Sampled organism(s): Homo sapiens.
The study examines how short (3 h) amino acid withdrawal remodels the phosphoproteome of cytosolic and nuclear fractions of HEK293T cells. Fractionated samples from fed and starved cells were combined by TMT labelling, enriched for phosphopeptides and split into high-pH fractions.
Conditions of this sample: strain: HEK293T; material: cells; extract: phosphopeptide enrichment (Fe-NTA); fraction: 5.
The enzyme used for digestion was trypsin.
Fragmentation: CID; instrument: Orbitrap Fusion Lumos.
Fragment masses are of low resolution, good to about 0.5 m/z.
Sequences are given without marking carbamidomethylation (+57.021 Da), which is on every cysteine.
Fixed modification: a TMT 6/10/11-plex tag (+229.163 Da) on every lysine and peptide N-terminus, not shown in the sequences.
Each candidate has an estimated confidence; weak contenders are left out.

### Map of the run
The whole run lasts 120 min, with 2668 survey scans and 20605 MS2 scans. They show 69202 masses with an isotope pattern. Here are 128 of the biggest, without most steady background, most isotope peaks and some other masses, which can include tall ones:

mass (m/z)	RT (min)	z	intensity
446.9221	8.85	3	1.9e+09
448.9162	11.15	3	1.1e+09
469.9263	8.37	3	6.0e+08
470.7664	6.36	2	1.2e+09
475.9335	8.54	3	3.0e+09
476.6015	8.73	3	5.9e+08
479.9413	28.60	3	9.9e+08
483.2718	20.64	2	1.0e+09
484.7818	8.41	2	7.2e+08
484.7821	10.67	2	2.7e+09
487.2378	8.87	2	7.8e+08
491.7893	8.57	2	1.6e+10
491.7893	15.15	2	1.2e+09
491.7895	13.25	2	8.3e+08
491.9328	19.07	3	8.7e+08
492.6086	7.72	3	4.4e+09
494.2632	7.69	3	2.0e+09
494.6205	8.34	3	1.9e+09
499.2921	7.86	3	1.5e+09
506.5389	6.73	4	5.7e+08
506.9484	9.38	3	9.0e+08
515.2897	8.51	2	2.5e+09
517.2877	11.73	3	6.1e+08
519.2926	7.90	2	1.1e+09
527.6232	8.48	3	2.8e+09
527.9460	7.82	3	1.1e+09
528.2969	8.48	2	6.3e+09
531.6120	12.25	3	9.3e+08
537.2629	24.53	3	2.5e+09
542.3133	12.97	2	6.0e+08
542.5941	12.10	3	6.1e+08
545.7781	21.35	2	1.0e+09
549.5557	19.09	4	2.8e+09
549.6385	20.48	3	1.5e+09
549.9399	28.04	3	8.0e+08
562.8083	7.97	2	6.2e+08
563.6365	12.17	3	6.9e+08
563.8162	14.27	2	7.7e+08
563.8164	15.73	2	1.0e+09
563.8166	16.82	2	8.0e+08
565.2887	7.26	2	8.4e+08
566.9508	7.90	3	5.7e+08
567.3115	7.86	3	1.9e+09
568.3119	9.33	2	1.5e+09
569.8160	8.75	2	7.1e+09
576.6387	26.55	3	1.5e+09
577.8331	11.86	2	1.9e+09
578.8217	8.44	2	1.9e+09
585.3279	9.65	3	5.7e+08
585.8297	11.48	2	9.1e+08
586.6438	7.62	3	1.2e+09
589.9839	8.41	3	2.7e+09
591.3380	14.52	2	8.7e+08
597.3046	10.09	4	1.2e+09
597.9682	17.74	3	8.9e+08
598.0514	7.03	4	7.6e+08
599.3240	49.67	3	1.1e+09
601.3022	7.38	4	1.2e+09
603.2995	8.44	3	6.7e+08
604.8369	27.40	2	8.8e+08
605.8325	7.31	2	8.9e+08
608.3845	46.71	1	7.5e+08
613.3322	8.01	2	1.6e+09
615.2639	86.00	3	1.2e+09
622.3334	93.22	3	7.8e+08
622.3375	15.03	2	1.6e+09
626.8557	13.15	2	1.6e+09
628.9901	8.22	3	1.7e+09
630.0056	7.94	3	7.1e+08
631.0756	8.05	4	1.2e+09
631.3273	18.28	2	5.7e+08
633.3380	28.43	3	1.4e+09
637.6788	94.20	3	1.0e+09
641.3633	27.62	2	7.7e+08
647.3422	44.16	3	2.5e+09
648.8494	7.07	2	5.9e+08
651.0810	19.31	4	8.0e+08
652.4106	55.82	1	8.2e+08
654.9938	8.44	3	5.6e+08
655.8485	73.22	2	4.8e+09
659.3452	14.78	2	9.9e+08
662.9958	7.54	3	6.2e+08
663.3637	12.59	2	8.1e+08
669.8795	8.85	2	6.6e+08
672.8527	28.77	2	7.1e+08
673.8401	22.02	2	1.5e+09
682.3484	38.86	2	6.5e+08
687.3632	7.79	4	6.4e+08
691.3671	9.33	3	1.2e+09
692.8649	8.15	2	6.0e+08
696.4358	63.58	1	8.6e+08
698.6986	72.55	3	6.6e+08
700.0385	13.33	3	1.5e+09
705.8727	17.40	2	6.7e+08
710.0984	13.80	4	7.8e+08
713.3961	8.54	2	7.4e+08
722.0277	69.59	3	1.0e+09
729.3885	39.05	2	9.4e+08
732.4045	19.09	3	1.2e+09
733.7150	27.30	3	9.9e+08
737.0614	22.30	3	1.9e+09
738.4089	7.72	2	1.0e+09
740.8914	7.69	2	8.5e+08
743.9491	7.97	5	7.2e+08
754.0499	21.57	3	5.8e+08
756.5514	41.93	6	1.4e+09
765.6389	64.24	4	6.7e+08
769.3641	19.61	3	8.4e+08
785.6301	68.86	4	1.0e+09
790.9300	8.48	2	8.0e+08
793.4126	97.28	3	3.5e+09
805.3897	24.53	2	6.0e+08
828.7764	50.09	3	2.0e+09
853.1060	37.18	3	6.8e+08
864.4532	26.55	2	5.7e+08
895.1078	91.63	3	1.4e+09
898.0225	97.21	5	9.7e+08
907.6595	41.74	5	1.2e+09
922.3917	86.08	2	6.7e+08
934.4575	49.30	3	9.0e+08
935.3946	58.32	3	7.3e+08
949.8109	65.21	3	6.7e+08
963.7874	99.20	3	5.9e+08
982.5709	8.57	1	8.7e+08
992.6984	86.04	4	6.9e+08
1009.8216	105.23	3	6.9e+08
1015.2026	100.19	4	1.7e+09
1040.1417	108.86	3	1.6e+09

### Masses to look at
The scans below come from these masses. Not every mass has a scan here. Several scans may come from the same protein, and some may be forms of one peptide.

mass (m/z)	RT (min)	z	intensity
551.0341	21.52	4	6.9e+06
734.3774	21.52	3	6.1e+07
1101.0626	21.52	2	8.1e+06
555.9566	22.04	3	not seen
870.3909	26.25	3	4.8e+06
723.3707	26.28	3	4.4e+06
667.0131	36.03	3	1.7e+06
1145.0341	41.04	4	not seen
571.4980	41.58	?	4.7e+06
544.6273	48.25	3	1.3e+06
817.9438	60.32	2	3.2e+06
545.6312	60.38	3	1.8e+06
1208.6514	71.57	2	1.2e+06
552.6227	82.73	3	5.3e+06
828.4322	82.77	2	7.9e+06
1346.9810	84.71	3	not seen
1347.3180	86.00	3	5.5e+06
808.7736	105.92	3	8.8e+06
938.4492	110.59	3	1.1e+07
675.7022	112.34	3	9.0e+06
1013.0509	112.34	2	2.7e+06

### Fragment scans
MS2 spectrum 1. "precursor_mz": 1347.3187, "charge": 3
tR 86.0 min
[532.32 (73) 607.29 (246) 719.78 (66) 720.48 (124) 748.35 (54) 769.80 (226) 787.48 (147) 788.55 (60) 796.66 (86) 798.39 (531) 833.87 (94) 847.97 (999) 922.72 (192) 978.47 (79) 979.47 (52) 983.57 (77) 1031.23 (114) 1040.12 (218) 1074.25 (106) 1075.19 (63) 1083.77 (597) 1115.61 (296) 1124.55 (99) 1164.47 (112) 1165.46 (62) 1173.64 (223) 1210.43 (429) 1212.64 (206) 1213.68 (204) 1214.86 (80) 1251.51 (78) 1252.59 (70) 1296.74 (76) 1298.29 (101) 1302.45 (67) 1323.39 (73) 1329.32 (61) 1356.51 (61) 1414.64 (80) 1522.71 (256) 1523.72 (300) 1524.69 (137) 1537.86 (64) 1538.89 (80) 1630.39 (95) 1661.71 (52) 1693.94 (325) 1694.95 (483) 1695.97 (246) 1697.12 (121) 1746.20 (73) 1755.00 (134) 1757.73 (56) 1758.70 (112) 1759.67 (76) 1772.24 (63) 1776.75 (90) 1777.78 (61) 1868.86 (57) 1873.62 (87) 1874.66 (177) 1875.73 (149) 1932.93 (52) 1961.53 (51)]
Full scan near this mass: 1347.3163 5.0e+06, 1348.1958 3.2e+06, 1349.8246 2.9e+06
Proposed peptide: EAKPGAAEPEVGVPSSLSPSS[+79.9663]PSSSWTETDVEER selected as M+2
Confidence in the match: uncertain
Next best: EAKPGAAEPEVGVPSSLS[+79.9663]PSSPSSSWTETDVEER selected as M+2 (outside chance); EAKPGAAEPEVGVPS[+79.9663]SLSPSSPSSSWTETDVEER selected as M+2 (outside chance); EAKPGAAEPEVGVPSS[+79.9663]LSPSSPSSSWTETDVEER selected as M+2 (outside chance)
Same sequence; the site is what is uncertain.
From: 2',5'-phosphodiesterase 12 (PDE12, Q6L8Q7)
Peak labels for the leading candidate:
  532.32 y4
  607.29 b8²⁺
  748.35 y6
  769.80 b11²⁺
  787.48 b3
  788.55 b3 13C
  798.39 b12²⁺
  847.97 b13²⁺
  978.47 y8
  979.47 y8 13C
  1074.25 b18-H2O²⁺
  1115.61 y20-H2O²⁺
  1124.55 y20²⁺
  1164.47 y9
  1165.46 y9 13C
  1212.64 b8
  1298.29 b22-H2O²⁺
  1522.71 y13
  1523.72 y13 13C
  1537.86 b11
  1693.94 b13
  1758.70 y15-H2O
  1776.75 y15
  1777.78 y15 13C
  1873.62 y16

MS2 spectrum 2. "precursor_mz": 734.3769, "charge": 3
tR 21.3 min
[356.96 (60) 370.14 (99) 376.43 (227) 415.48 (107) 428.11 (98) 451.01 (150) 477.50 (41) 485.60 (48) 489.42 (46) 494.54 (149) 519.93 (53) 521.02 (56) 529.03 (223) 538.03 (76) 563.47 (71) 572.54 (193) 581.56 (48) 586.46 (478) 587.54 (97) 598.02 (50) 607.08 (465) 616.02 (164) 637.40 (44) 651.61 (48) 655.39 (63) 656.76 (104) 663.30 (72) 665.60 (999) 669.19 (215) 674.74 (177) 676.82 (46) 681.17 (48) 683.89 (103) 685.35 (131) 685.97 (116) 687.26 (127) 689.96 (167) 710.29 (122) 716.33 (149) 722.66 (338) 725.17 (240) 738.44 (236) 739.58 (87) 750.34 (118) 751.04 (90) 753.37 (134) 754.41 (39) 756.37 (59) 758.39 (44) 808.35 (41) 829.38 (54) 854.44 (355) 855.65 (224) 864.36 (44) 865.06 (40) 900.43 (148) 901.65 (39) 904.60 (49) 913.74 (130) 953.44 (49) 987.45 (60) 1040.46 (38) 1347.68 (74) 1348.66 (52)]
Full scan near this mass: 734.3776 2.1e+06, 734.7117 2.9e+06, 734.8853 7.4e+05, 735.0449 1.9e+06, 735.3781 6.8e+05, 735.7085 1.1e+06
Proposed peptide: QGQSQAASSSSVTS[+79.9663]PIK
Confidence in the match: secure
From: Cyclin-T2 (CCNT2, O60583)
Peak labels:
  477.50 y6²⁺
  489.42 y2
  494.54 b8²⁺
  529.03 b9-H2O²⁺
  572.54 b10-H2O²⁺
  586.46 y3
  587.54 y3 13C
  616.02 b11-H2O²⁺
  651.61 y10²⁺
  655.39 y4-H3PO4
  665.60 b12-H2O²⁺
  674.74 b12²⁺
  687.26 y11²⁺
  722.66 y12²⁺
  725.17 b13²⁺
  753.37 y4
  754.41 y4 13C
  756.37 y5-H3PO4
  758.39 b5
  829.38 b6
  854.44 y5
  864.36 b16-H3PO4²⁺
  900.43 b7
  904.60 b16-H2O²⁺
  913.74 b16²⁺ or y16-H2O²⁺
  953.44 y6
  987.45 b8
  1040.46 y7
  1347.68 b12
  1348.66 b12 13C

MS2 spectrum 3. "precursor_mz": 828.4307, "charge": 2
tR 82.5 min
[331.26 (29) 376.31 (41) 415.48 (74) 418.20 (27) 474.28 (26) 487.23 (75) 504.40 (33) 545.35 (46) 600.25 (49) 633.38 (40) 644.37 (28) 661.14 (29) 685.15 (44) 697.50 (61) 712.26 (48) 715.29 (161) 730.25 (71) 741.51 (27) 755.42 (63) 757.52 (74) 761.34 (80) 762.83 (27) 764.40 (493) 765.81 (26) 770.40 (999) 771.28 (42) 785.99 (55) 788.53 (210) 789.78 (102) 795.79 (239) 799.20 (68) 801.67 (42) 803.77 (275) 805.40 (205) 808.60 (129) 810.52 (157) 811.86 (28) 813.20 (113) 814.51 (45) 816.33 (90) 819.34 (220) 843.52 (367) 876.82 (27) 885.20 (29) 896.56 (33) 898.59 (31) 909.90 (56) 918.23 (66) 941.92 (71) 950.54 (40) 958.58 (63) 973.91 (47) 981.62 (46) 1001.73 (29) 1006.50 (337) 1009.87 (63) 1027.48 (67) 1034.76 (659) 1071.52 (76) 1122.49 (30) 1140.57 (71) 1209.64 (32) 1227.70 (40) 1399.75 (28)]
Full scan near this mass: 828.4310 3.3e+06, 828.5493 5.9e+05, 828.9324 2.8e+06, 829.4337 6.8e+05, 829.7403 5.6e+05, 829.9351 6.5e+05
Proposed peptide: TSS[+79.9663]LDGAAVAVLSR
Confidence in the match: probable
Next best: TS[+79.9663]SLDGAAVAVLSR (outside chance)
Same sequence; the site is what is uncertain.
From: Rho GTPase-activating protein 22 (ARHGAP22, Q7Z5H3)
Peak labels for the leading candidate:
  331.26 b1
  418.20 b2
  474.28 y4
  487.23 b3-H3PO4
  545.35 y5
  600.25 b4-H3PO4
  644.37 y6
  715.29 y7 or b5-H3PO4
  813.20 b5
  819.34 precursor-H2O²⁺
  843.52 y9
  958.58 y10
  1071.52 y11
  1140.57 y12-H3PO4
  1227.70 y13-H3PO4

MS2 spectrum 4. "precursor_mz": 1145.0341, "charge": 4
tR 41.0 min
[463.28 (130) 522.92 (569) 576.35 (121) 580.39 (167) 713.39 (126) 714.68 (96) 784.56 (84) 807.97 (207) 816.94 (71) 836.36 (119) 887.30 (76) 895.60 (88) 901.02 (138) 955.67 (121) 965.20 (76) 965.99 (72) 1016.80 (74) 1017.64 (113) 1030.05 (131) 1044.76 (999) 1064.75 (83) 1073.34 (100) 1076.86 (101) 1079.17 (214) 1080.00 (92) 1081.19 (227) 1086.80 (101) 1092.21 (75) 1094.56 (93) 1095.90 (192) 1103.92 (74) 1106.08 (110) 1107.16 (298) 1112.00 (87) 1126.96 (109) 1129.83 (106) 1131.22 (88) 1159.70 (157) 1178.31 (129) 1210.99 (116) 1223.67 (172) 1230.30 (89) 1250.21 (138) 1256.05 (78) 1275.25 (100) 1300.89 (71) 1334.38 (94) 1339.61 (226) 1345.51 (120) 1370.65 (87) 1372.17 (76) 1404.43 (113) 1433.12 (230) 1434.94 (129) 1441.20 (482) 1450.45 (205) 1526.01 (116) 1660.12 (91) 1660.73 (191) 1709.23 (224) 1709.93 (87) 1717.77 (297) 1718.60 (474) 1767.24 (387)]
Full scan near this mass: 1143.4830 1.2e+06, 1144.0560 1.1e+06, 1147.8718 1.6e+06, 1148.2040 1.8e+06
Proposed peptide: KAEQGS[+79.9663]EEEGEGEEEEEEGGESKADDPYAHLSK selected as M+1
Confidence in the match: secure
From: ATP-binding cassette sub-family F member 1 (ABCF1, Q8NE71)
Peak labels:
  463.28 y2
  522.92 y7²⁺
  576.35 y3
  580.39 y8²⁺
  713.39 y4
  784.56 y5
  807.97 b11-H3PO4²⁺
  895.60 y12²⁺
  901.02 b13-H3PO4²⁺
  955.67 b5-NH3 or y22³⁺
  1030.05 b15-H3PO4²⁺
  1044.76 y7
  1079.17 b15²⁺
  1094.56 b16-H3PO4²⁺
  1103.92 y26³⁺
  1159.70 y8
  1178.31 b26³⁺ or b27-H3PO4³⁺
  1210.99 y18²⁺ or b27³⁺
  1223.67 b18-H3PO4²⁺
  1256.05 b29-H3PO4³⁺
  1275.25 y19²⁺
  1339.61 y20²⁺ or b31-H3PO4³⁺
  1345.51 y10 or b21-H3PO4²⁺
  1372.17 b31³⁺
  1404.43 y21²⁺
  1433.12 y22²⁺
  1526.01 y24²⁺
  1709.23 b25²⁺
  1717.77 b26-H3PO4²⁺
  1767.24 b26²⁺

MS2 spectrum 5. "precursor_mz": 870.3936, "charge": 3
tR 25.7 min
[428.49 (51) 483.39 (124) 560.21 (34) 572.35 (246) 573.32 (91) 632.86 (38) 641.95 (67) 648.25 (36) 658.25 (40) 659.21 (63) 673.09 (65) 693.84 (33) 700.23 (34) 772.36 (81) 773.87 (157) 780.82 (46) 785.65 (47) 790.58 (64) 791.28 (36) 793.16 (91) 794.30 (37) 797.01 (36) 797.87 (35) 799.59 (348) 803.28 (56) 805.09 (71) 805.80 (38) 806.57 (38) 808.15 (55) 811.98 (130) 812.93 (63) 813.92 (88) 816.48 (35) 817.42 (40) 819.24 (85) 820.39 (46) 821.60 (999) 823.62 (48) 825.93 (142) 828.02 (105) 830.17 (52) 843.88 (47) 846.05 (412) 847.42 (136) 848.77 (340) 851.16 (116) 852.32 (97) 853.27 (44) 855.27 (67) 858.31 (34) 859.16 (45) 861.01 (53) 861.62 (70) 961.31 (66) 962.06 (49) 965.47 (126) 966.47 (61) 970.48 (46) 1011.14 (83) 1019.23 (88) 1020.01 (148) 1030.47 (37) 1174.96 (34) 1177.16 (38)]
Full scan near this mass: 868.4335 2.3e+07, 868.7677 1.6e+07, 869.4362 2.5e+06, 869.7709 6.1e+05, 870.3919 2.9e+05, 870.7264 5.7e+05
Proposed peptide: EHYPVSSPSS[+79.9663]PS[+79.9663]PPAQPGGVSR
Confidence in the match: outside chance
Next best: EHYPVSS[+79.9663]PSSPS[+79.9663]PPAQPGGVSR (outside chance); EHYPVS[+79.9663]SPSSPS[+79.9663]PPAQPGGVSR (outside chance); EHYPVSSPS[+79.9663]SPS[+79.9663]PPAQPGGVSR (outside chance)
Same sequence; the site is what is uncertain.
From: Ankyrin repeat domain-containing protein 17 (ANKRD17, O75179), if the peptide is right
Peak labels for the leading candidate:
  483.39 y10²⁺
  572.35 y6
  573.32 y6 13C
  641.95 b10-H3PO4²⁺
  659.21 b3
  700.23 y7
  773.87 b12-H3PO4²⁺
  813.92 b12-H2O²⁺
  965.47 y10
  966.47 y10 13C
  970.48 b16-H3PO4²⁺
  1019.23 b17-H3PO4²⁺ or b16²⁺

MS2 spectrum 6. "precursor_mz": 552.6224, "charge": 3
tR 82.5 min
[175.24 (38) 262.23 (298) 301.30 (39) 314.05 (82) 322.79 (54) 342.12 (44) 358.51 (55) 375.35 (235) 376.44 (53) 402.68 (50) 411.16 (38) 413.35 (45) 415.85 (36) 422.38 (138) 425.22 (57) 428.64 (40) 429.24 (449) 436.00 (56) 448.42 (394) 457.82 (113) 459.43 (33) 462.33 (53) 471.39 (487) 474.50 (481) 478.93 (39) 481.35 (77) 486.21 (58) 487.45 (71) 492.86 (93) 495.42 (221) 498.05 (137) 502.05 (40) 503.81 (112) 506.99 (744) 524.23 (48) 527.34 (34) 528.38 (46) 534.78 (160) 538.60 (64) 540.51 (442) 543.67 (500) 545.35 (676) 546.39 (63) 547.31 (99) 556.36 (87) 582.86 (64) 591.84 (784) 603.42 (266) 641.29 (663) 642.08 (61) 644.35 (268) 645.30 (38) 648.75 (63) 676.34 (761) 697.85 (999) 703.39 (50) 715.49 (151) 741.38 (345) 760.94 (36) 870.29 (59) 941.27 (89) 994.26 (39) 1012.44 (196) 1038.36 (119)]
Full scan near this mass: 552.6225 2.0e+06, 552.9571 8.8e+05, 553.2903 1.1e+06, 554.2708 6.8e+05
Proposed peptide: TS[+79.9663]SLDGAAVAVLSR
Confidence in the match: uncertain
Next best: TSS[+79.9663]LDGAAVAVLSR (uncertain); T[+79.9663]SSLDGAAVAVLSR (outside chance)
Same sequence; the site is what is uncertain.
From: Rho GTPase-activating protein 22 (ARHGAP22, Q7Z5H3)
Peak labels for the leading candidate:
  175.24 y1
  262.23 y2
  322.79 y6²⁺
  375.35 y3
  376.44 y3 13C
  422.38 y9²⁺ or b7-H3PO4²⁺
  457.82 b8-H3PO4²⁺
  471.39 b7²⁺
  474.50 y4
  498.05 b2 or b8-H2O²⁺
  506.99 b8²⁺
  545.35 y5
  546.39 y5 13C
  556.36 b9²⁺
  582.86 b10-H2O²⁺
  591.84 b10²⁺
  641.29 b11²⁺
  644.35 y6
  645.30 y6 13C
  697.85 b12²⁺
  715.49 y7
  741.38 b13²⁺
  870.29 b6
  941.27 b7
  1012.44 b8

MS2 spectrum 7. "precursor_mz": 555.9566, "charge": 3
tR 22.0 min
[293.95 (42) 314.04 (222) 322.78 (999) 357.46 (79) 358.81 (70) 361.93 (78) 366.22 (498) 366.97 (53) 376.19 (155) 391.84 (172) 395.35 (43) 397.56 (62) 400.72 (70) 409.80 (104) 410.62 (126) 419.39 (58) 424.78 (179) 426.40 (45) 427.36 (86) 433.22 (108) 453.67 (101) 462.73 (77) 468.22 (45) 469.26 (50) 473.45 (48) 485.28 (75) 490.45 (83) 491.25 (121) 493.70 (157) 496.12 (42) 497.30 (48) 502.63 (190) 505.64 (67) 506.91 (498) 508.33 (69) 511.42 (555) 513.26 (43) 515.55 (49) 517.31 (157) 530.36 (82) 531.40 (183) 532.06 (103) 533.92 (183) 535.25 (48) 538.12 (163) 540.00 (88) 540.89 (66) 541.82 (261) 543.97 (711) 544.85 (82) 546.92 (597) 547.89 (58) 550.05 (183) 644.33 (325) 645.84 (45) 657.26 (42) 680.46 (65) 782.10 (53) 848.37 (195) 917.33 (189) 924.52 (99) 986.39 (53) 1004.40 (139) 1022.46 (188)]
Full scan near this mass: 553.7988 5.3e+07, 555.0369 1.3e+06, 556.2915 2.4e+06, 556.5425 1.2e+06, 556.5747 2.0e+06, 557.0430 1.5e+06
Proposed peptide: SGPS[+79.9663]PLSSPNGK
Confidence in the match: probable
Next best: S[+79.9663]GPSPLSSPNGK (outside chance)
Same sequence; the site is what is uncertain.
From: Ankyrin repeat domain-containing protein 17 (ANKRD17, O75179)
Peak labels for the leading candidate:
  322.78 y4²⁺
  366.22 y5²⁺
  376.19 y1
  400.72 y6-H2O²⁺
  409.80 y6²⁺
  419.39 b7-H3PO4²⁺
  424.78 b6²⁺
  433.22 y2
  462.73 b8-H3PO4²⁺
  468.22 b7²⁺
  511.42 b9-H3PO4²⁺ or b8²⁺
  530.36 y3-NH3
  550.05 precursor-H2O³⁺
  644.33 y4
  645.84 b11²⁺
  848.37 b6
  924.52 b8-H3PO4
  1004.40 b8-H2O
  1022.46 b8

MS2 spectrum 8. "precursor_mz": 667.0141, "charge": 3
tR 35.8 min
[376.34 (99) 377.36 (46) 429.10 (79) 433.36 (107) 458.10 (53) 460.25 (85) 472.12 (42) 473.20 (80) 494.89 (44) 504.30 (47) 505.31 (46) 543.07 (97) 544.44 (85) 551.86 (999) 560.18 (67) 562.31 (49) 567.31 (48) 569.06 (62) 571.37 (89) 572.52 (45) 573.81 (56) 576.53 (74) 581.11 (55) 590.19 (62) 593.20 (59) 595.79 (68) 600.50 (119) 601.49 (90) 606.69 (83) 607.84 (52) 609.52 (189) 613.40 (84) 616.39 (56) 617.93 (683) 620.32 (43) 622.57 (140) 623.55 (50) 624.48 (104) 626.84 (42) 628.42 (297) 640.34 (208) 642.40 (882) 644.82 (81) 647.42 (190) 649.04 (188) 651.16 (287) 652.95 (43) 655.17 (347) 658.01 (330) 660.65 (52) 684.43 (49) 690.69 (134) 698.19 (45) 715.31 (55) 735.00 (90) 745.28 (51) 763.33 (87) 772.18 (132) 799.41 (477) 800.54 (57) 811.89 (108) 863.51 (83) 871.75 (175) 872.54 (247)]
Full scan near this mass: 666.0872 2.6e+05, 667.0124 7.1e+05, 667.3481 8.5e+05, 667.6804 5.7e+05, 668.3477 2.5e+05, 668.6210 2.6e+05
Proposed peptide: ELVLDNS[+79.9663]RSNEGK
Confidence in the match: favoured
Next best: ELVLDNSRS[+79.9663]NEGK (outside chance)
Same sequence; the site is what is uncertain.
From: Acidic leucine-rich nuclear phosphoprotein 32 family member A (ANP32A, P39687)
Peak labels for the leading candidate:
  376.34 y1
  433.36 y2
  460.25 y6²⁺
  494.89 y7-H3PO4²⁺
  551.86 y8-H3PO4²⁺
  562.31 y3
  571.37 b3
  572.52 b3 13C
  609.52 y9-H3PO4²⁺
  613.40 b9-H3PO4²⁺
  658.01 y9²⁺
  684.43 b4
  735.00 b11-H3PO4²⁺
  763.33 y5
  772.18 y12-H3PO4²⁺
  799.41 b5
  800.54 b5 13C

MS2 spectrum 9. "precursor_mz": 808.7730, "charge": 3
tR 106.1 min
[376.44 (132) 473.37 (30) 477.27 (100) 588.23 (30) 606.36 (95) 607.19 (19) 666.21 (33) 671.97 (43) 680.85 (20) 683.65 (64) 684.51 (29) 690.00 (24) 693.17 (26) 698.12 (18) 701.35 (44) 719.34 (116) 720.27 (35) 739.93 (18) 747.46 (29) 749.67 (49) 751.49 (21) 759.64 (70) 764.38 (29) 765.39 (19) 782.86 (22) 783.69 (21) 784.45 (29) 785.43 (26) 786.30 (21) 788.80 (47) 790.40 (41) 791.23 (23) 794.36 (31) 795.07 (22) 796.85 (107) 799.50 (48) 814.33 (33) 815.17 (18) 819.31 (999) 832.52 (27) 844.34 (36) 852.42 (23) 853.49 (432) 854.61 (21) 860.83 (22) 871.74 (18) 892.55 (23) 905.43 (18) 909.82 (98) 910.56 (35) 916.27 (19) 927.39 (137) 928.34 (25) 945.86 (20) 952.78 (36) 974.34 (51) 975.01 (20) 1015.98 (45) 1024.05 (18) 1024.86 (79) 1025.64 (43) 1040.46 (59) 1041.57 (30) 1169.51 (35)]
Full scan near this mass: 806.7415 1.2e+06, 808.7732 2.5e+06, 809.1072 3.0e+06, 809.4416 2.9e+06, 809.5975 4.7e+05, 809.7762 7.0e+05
Proposed peptide: EVENLILENT[+79.9663]QLLETK
Confidence in the match: secure
From: C-Jun-amino-terminal kinase-interacting protein 4 (SPAG9, O60271)
Peak labels:
  376.44 y1
  477.27 y2
  606.36 y3
  607.19 y3 13C
  719.34 y4
  720.27 y4 13C
  796.85 b11²⁺ or y11-H2O²⁺
  832.52 y5
  853.49 b12²⁺
  909.82 b13²⁺
  927.39 b6
  928.34 b6 13C
  1040.46 b7
  1041.57 b7 13C
  1169.51 b8

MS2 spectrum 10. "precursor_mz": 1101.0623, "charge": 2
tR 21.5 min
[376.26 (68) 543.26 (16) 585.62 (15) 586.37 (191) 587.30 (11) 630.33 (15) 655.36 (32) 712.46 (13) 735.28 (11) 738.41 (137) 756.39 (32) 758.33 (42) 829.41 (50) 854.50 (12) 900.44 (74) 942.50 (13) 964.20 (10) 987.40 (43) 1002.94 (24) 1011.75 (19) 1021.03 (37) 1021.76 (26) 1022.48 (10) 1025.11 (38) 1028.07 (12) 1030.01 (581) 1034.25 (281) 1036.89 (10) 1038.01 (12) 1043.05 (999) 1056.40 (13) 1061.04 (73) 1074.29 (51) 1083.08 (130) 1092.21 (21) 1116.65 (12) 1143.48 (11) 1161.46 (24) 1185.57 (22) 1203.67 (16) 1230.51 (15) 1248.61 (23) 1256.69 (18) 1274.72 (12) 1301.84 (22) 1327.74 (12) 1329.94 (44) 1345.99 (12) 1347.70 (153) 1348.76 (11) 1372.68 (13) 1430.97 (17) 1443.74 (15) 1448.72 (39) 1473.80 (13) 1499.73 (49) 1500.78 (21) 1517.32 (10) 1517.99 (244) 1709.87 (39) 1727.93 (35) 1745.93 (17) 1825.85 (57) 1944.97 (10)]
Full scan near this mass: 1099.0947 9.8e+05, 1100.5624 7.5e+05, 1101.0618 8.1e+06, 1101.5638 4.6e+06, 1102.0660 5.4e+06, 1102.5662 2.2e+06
Same neutral mass as scan 2, at another charge and at about the same time. Recurring here: scan 2's b5, b6, b7, b8, b12 and y3.
Proposed peptide: QGQSQAASSSSVTS[+79.9663]PIK
Confidence in the match: secure
From: Cyclin-T2 (CCNT2, O60583)
Peak labels:
  376.26 y1
  543.26 b3
  586.37 y3
  587.30 y3 13C
  630.33 b4
  655.36 y4-H3PO4
  756.39 y5-H3PO4
  758.33 b5
  829.41 b6
  900.44 b7
  942.50 y7-H3PO4
  987.40 b8
  1092.21 precursor-H2O²⁺
  1116.65 y9-H3PO4
  1161.46 b10
  1203.67 y10-H3PO4
  1248.61 b11
  1274.72 y11-H3PO4
  1347.70 b12
  1348.76 b12 13C
  1448.72 b13
  1473.80 y13-H3PO4
  1727.93 b16-H3PO4
  1745.93 y16-H3PO4

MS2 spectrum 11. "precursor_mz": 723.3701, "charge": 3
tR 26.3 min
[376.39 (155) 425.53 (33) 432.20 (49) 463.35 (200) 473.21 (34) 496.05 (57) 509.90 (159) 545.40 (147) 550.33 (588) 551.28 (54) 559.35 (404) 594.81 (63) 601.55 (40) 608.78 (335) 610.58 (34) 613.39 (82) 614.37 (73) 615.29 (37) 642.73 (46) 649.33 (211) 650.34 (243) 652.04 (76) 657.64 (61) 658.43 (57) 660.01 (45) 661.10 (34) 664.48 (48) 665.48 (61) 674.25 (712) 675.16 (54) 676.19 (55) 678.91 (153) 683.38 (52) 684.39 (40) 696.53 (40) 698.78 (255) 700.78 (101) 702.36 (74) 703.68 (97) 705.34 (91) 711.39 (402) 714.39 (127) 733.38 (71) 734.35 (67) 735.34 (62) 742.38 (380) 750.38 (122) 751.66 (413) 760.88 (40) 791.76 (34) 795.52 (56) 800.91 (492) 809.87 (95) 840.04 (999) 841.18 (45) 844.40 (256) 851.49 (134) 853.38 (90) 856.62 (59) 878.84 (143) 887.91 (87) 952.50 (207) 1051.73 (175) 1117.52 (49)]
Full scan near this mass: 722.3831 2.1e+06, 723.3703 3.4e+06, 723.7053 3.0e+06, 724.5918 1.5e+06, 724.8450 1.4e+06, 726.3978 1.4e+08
Proposed peptide: SDNHS[+79.9663]PAVVTTTVSSK
Confidence in the match: secure
From: Ankyrin repeat domain-containing protein 17 (ANKRD17, O75179)
Peak labels:
  376.39 y1
  432.20 b2
  463.35 y2
  509.90 b7²⁺
  550.33 y3
  551.28 y3 13C
  559.35 b8²⁺
  608.78 b9²⁺
  610.58 b10-H3PO4²⁺
  649.33 y4
  650.34 b10-H2O²⁺
  683.38 b4
  700.78 b11-H2O²⁺
  711.39 b12-H3PO4²⁺
  733.38 y5-NH3
  750.38 y5
  800.91 b13-H2O²⁺
  809.87 b13²⁺
  844.40 b14-H2O²⁺
  851.49 y6
  853.38 b14²⁺
  887.91 b15-H2O²⁺
  952.50 y7
  1051.73 y8
  1117.52 b8

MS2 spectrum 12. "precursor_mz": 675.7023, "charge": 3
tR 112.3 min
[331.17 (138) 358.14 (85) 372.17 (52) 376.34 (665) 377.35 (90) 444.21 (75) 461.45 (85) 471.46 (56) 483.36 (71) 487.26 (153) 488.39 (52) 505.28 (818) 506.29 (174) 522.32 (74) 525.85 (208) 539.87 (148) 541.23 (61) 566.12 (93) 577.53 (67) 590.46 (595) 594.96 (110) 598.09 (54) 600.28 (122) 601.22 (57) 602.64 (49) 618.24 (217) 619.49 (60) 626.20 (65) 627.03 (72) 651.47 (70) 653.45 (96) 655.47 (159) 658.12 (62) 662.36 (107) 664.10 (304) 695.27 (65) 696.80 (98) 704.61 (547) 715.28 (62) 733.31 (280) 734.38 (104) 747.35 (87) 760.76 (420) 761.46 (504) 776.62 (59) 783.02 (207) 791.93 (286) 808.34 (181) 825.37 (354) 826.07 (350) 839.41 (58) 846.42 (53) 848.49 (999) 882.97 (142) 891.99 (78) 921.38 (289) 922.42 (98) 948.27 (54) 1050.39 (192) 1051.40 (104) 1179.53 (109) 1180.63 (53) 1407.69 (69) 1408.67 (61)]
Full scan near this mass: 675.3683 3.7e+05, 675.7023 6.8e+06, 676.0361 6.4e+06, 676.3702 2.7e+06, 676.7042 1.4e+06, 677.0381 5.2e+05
Proposed peptide: NAS[+79.9663]ILLEELDLEK
Confidence in the match: secure
From: Ankyrin repeat domain-containing protein 17 (ANKRD17, O75179)
Peak labels:
  358.14 y1-H2O
  376.34 y1
  377.35 y1 13C
  461.45 b6²⁺
  487.26 y2-H2O
  505.28 y2
  506.29 y2 13C
  525.85 b7²⁺
  541.23 b8-H3PO4²⁺
  590.46 b8²⁺
  598.09 b9-H3PO4²⁺
  600.28 y3-H2O or y8-H2O²⁺
  618.24 y3
  655.47 b10-H3PO4²⁺
  695.27 b4
  704.61 b10²⁺
  715.28 y4-H2O
  733.31 y4
  734.38 y4 13C
  760.76 b11²⁺
  776.62 b12-H3PO4²⁺
  808.34 b5
  825.37 b12²⁺
  846.42 y5
  921.38 b6
  922.42 b6 13C
  1050.39 b7
  1051.40 b7 13C
  1179.53 b8
  1180.63 b8 13C
  1407.69 b10
  1408.67 b10 13C

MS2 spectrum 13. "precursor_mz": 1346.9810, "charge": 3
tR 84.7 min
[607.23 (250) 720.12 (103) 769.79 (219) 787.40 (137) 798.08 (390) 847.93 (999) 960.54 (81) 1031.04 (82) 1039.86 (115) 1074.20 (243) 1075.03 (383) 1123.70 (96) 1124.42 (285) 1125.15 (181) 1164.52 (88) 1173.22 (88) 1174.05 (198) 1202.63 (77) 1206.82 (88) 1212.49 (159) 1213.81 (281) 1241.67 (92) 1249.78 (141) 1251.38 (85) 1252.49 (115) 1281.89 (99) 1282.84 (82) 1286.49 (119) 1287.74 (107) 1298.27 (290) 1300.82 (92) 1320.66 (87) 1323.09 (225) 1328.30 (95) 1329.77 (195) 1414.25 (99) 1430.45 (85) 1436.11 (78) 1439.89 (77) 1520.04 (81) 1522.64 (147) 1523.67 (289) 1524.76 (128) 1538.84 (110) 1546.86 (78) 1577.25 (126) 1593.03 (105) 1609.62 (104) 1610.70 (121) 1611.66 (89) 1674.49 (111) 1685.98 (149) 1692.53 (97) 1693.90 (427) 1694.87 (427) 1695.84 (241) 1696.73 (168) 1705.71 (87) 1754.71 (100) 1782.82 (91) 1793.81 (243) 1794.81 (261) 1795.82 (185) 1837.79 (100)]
Proposed peptide: EAKPGAAEPEVGVPSSLS[+79.9663]PSSPSSSWTETDVEER selected as M+1
Confidence in the match: favoured
Next best: EAKPGAAEPEVGVPSS[+79.9663]LSPSSPSSSWTETDVEER selected as M+1 (outside chance); EAKPGAAEPEVGVPS[+79.9663]SLSPSSPSSSWTETDVEER selected as M+1 (outside chance)
Same sequence; the site is what is uncertain.
From: 2',5'-phosphodiesterase 12 (PDE12, Q6L8Q7)
Peak labels for the leading candidate:
  720.12 b10²⁺
  787.40 b3
  798.08 b12²⁺
  847.93 b13²⁺
  1039.86 b17²⁺
  1074.20 b18-H3PO4²⁺
  1124.42 y20²⁺
  1164.52 y9
  1173.22 y21²⁺
  1249.78 b21-H2O²⁺
  1298.27 b22-H2O²⁺
  1300.82 y24²⁺
  1522.64 y13
  1577.25 y31-H3PO4²⁺
  1609.62 y14
  1610.70 y14 13C
  1693.90 b13
  1694.87 b13 13C
  1696.73 y15
  1793.81 y16
  1794.81 y16 13C

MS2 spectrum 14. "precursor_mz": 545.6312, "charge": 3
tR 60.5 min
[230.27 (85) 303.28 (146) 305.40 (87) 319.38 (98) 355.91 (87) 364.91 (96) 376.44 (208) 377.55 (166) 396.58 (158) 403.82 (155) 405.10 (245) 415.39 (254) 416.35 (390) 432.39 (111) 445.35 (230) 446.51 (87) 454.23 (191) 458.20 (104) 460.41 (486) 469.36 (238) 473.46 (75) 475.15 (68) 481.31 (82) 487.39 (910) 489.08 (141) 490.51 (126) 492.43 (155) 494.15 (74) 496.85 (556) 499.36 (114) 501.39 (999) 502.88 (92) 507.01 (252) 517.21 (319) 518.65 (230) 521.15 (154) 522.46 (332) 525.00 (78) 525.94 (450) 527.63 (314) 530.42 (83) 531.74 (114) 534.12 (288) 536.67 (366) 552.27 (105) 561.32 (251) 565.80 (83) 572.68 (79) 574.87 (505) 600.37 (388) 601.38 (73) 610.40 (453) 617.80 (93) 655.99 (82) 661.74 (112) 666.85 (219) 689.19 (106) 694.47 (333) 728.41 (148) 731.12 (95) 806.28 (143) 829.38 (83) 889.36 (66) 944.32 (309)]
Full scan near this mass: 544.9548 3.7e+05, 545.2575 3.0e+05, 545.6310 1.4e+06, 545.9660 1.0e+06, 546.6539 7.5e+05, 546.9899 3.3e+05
Proposed peptide: QLS[+79.9663]PATQLAIQR
Confidence in the match: secure
From: Uncharacterized protein C14orf93 (C14orf93, Q9H972)
Peak labels:
  303.28 y2
  364.91 y6²⁺
  415.39 y7²⁺
  416.35 y3
  454.23 b6²⁺ or b2-NH3
  469.36 b7-H3PO4²⁺ or y4-H2O
  487.39 y4
  499.36 y9²⁺
  518.65 b7²⁺
  525.94 b8-H3PO4²⁺
  561.32 b9-H3PO4²⁺
  574.87 b8²⁺
  600.37 y5
  610.40 a3 or b9²⁺
  666.85 b10²⁺
  728.41 y6
  731.12 b11²⁺
  806.28 b5
  829.38 y7
  889.36 b6-H2O

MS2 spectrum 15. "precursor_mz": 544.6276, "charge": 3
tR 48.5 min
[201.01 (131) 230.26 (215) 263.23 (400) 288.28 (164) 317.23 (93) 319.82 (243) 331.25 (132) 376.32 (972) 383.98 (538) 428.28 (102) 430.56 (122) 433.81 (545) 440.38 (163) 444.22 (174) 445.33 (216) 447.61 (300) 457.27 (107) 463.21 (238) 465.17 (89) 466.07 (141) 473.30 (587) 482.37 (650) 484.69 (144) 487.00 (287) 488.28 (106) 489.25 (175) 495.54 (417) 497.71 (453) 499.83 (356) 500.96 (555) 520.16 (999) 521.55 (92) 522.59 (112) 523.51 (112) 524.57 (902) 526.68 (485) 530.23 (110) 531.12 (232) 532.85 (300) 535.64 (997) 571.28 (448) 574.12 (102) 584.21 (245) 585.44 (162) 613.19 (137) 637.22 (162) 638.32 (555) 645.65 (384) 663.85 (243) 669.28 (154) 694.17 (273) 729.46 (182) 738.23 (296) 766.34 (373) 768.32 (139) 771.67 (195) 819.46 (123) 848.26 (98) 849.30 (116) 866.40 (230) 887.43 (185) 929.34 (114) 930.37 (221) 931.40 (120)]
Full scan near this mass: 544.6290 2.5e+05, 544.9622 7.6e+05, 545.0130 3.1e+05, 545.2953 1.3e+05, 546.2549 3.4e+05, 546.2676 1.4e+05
Proposed peptide: TPPLQQS[+79.9663]PSVIR
Confidence in the match: secure
From: DENN domain-containing protein 5A (DENND5A, Q6IQ26)
Peak labels:
  288.28 y2
  331.25 b1
  428.28 b2
  433.81 y7²⁺
  447.61 b6²⁺
  482.37 b7-H3PO4²⁺
  497.71 y8²⁺
  531.12 b7²⁺ or b8-H3PO4²⁺
  571.28 y5
  638.32 b4
  729.46 b11²⁺
  738.23 y6
  766.34 b5
  768.32 y7-H3PO4
  866.40 y7

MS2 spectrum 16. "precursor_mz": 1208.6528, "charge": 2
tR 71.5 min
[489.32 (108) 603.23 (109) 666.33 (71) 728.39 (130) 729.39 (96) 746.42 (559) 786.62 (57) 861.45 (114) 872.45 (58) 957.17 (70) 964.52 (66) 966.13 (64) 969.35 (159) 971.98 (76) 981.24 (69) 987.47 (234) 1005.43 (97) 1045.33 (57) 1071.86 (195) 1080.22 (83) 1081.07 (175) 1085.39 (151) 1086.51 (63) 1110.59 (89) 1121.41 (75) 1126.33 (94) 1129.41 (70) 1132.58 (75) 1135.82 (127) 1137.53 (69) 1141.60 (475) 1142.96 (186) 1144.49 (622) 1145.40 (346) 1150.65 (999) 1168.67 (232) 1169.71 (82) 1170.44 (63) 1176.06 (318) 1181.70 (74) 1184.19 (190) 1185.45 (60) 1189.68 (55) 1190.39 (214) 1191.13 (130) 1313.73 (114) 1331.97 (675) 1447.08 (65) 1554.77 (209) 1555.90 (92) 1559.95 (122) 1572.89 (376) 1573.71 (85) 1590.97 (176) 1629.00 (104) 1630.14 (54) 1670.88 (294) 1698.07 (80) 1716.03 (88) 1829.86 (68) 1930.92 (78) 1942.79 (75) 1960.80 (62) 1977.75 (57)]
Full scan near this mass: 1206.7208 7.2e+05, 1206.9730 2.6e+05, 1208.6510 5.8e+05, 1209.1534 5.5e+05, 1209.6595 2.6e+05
Proposed peptide: SASQSS[+79.9663]LDKLDQELK
Confidence in the match: uncertain
Next best: SASQS[+79.9663]SLDKLDQELK (outside chance); SAS[+79.9663]QSSLDKLDQELK (outside chance); S[+79.9663]ASQSSLDKLDQELK (outside chance)
Same sequence; the site is what is uncertain.
From: C-Jun-amino-terminal kinase-interacting protein 4 (SPAG9, O60271)
Peak labels for the leading candidate:
  489.32 y2
  603.23 b4
  666.33 y7²⁺
  728.39 y4-H2O
  746.42 y4
  861.45 y5
  872.45 b7-H3PO4
  964.52 b13²⁺
  966.13 y13-H3PO4²⁺
  987.47 b8-H3PO4
  1085.39 b8
  1086.51 b8 13C
  1313.73 y7-H2O
  1331.97 y7
  1559.95 y9
  1572.89 b11-H3PO4
  1573.71 b11-H3PO4 13C
  1629.00 y10-H3PO4
  1630.14 y10-H3PO4 13C
  1670.88 b11
  1716.03 y11-H3PO4
  1829.86 b13-H3PO4

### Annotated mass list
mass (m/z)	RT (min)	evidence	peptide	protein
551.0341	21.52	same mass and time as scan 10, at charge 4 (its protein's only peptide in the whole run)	QGQSQAASSSSVTS[+79.9663]PIK	CCNT2 (rests on one peptide)
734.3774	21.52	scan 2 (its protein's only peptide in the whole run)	QGQSQAASSSSVTS[+79.9663]PIK	CCNT2 (rests on one peptide)
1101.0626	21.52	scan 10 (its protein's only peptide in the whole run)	QGQSQAASSSSVTS[+79.9663]PIK	CCNT2 (rests on one peptide)
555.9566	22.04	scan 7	SGPS[+79.9663]PLSSPNGK (site uncertain)	ANKRD17
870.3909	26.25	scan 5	EHYPVSSPSS[+79.9663]PS[+79.9663]PPAQPGGVSR (only a guess)	ANKRD17, if the peptide is right
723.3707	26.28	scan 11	SDNHS[+79.9663]PAVVTTTVSSK	ANKRD17
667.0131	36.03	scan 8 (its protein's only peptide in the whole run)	ELVLDNS[+79.9663]RSNEGK (site uncertain)	ANP32A (rests on one peptide)
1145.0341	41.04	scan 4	KAEQGS[+79.9663]EEEGEGEEEEEEGGESKADDPYAHLSK selected as M+1	ABCF1
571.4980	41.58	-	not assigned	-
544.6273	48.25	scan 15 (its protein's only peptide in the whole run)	TPPLQQS[+79.9663]PSVIR	DENND5A (rests on one peptide)
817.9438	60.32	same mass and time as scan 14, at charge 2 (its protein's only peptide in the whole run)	QLS[+79.9663]PATQLAIQR	C14orf93 (rests on one peptide)
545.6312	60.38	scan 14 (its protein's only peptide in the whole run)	QLS[+79.9663]PATQLAIQR	C14orf93 (rests on one peptide)
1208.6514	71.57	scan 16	SASQSS[+79.9663]LDKLDQELK (site uncertain)	SPAG9
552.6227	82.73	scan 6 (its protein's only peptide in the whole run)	TS[+79.9663]SLDGAAVAVLSR (site uncertain)	ARHGAP22 (rests on one peptide)
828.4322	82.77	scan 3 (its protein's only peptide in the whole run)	TSS[+79.9663]LDGAAVAVLSR (site uncertain)	ARHGAP22 (rests on one peptide)
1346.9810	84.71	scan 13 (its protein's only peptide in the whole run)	EAKPGAAEPEVGVPSSLS[+79.9663]PSSPSSSWTETDVEER selected as M+1 (site uncertain)	PDE12 (rests on one peptide)
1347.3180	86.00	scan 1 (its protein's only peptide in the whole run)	EAKPGAAEPEVGVPSSLSPSS[+79.9663]PSSSWTETDVEER selected as M+2 (site uncertain)	PDE12 (rests on one peptide)
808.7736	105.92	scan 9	EVENLILENT[+79.9663]QLLETK	SPAG9
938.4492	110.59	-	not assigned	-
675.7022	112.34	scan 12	NAS[+79.9663]ILLEELDLEK	ANKRD17
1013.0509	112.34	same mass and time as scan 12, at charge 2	NAS[+79.9663]ILLEELDLEK	ANKRD17

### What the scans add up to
- Scans 7, 11 and 12: 3 peptides of Ankyrin repeat domain-containing protein 17 (ANKRD17, O75179). These scans cover residues 1455-1467, 1635-1650 and 1693-1704 of its 2603 residues. Scan 5 may belong here too.
- Scans 9 and 16: 2 peptides of C-Jun-amino-terminal kinase-interacting protein 4 (SPAG9, O60271). These scans cover residues 409-424 and 728-742 of its 1321 residues.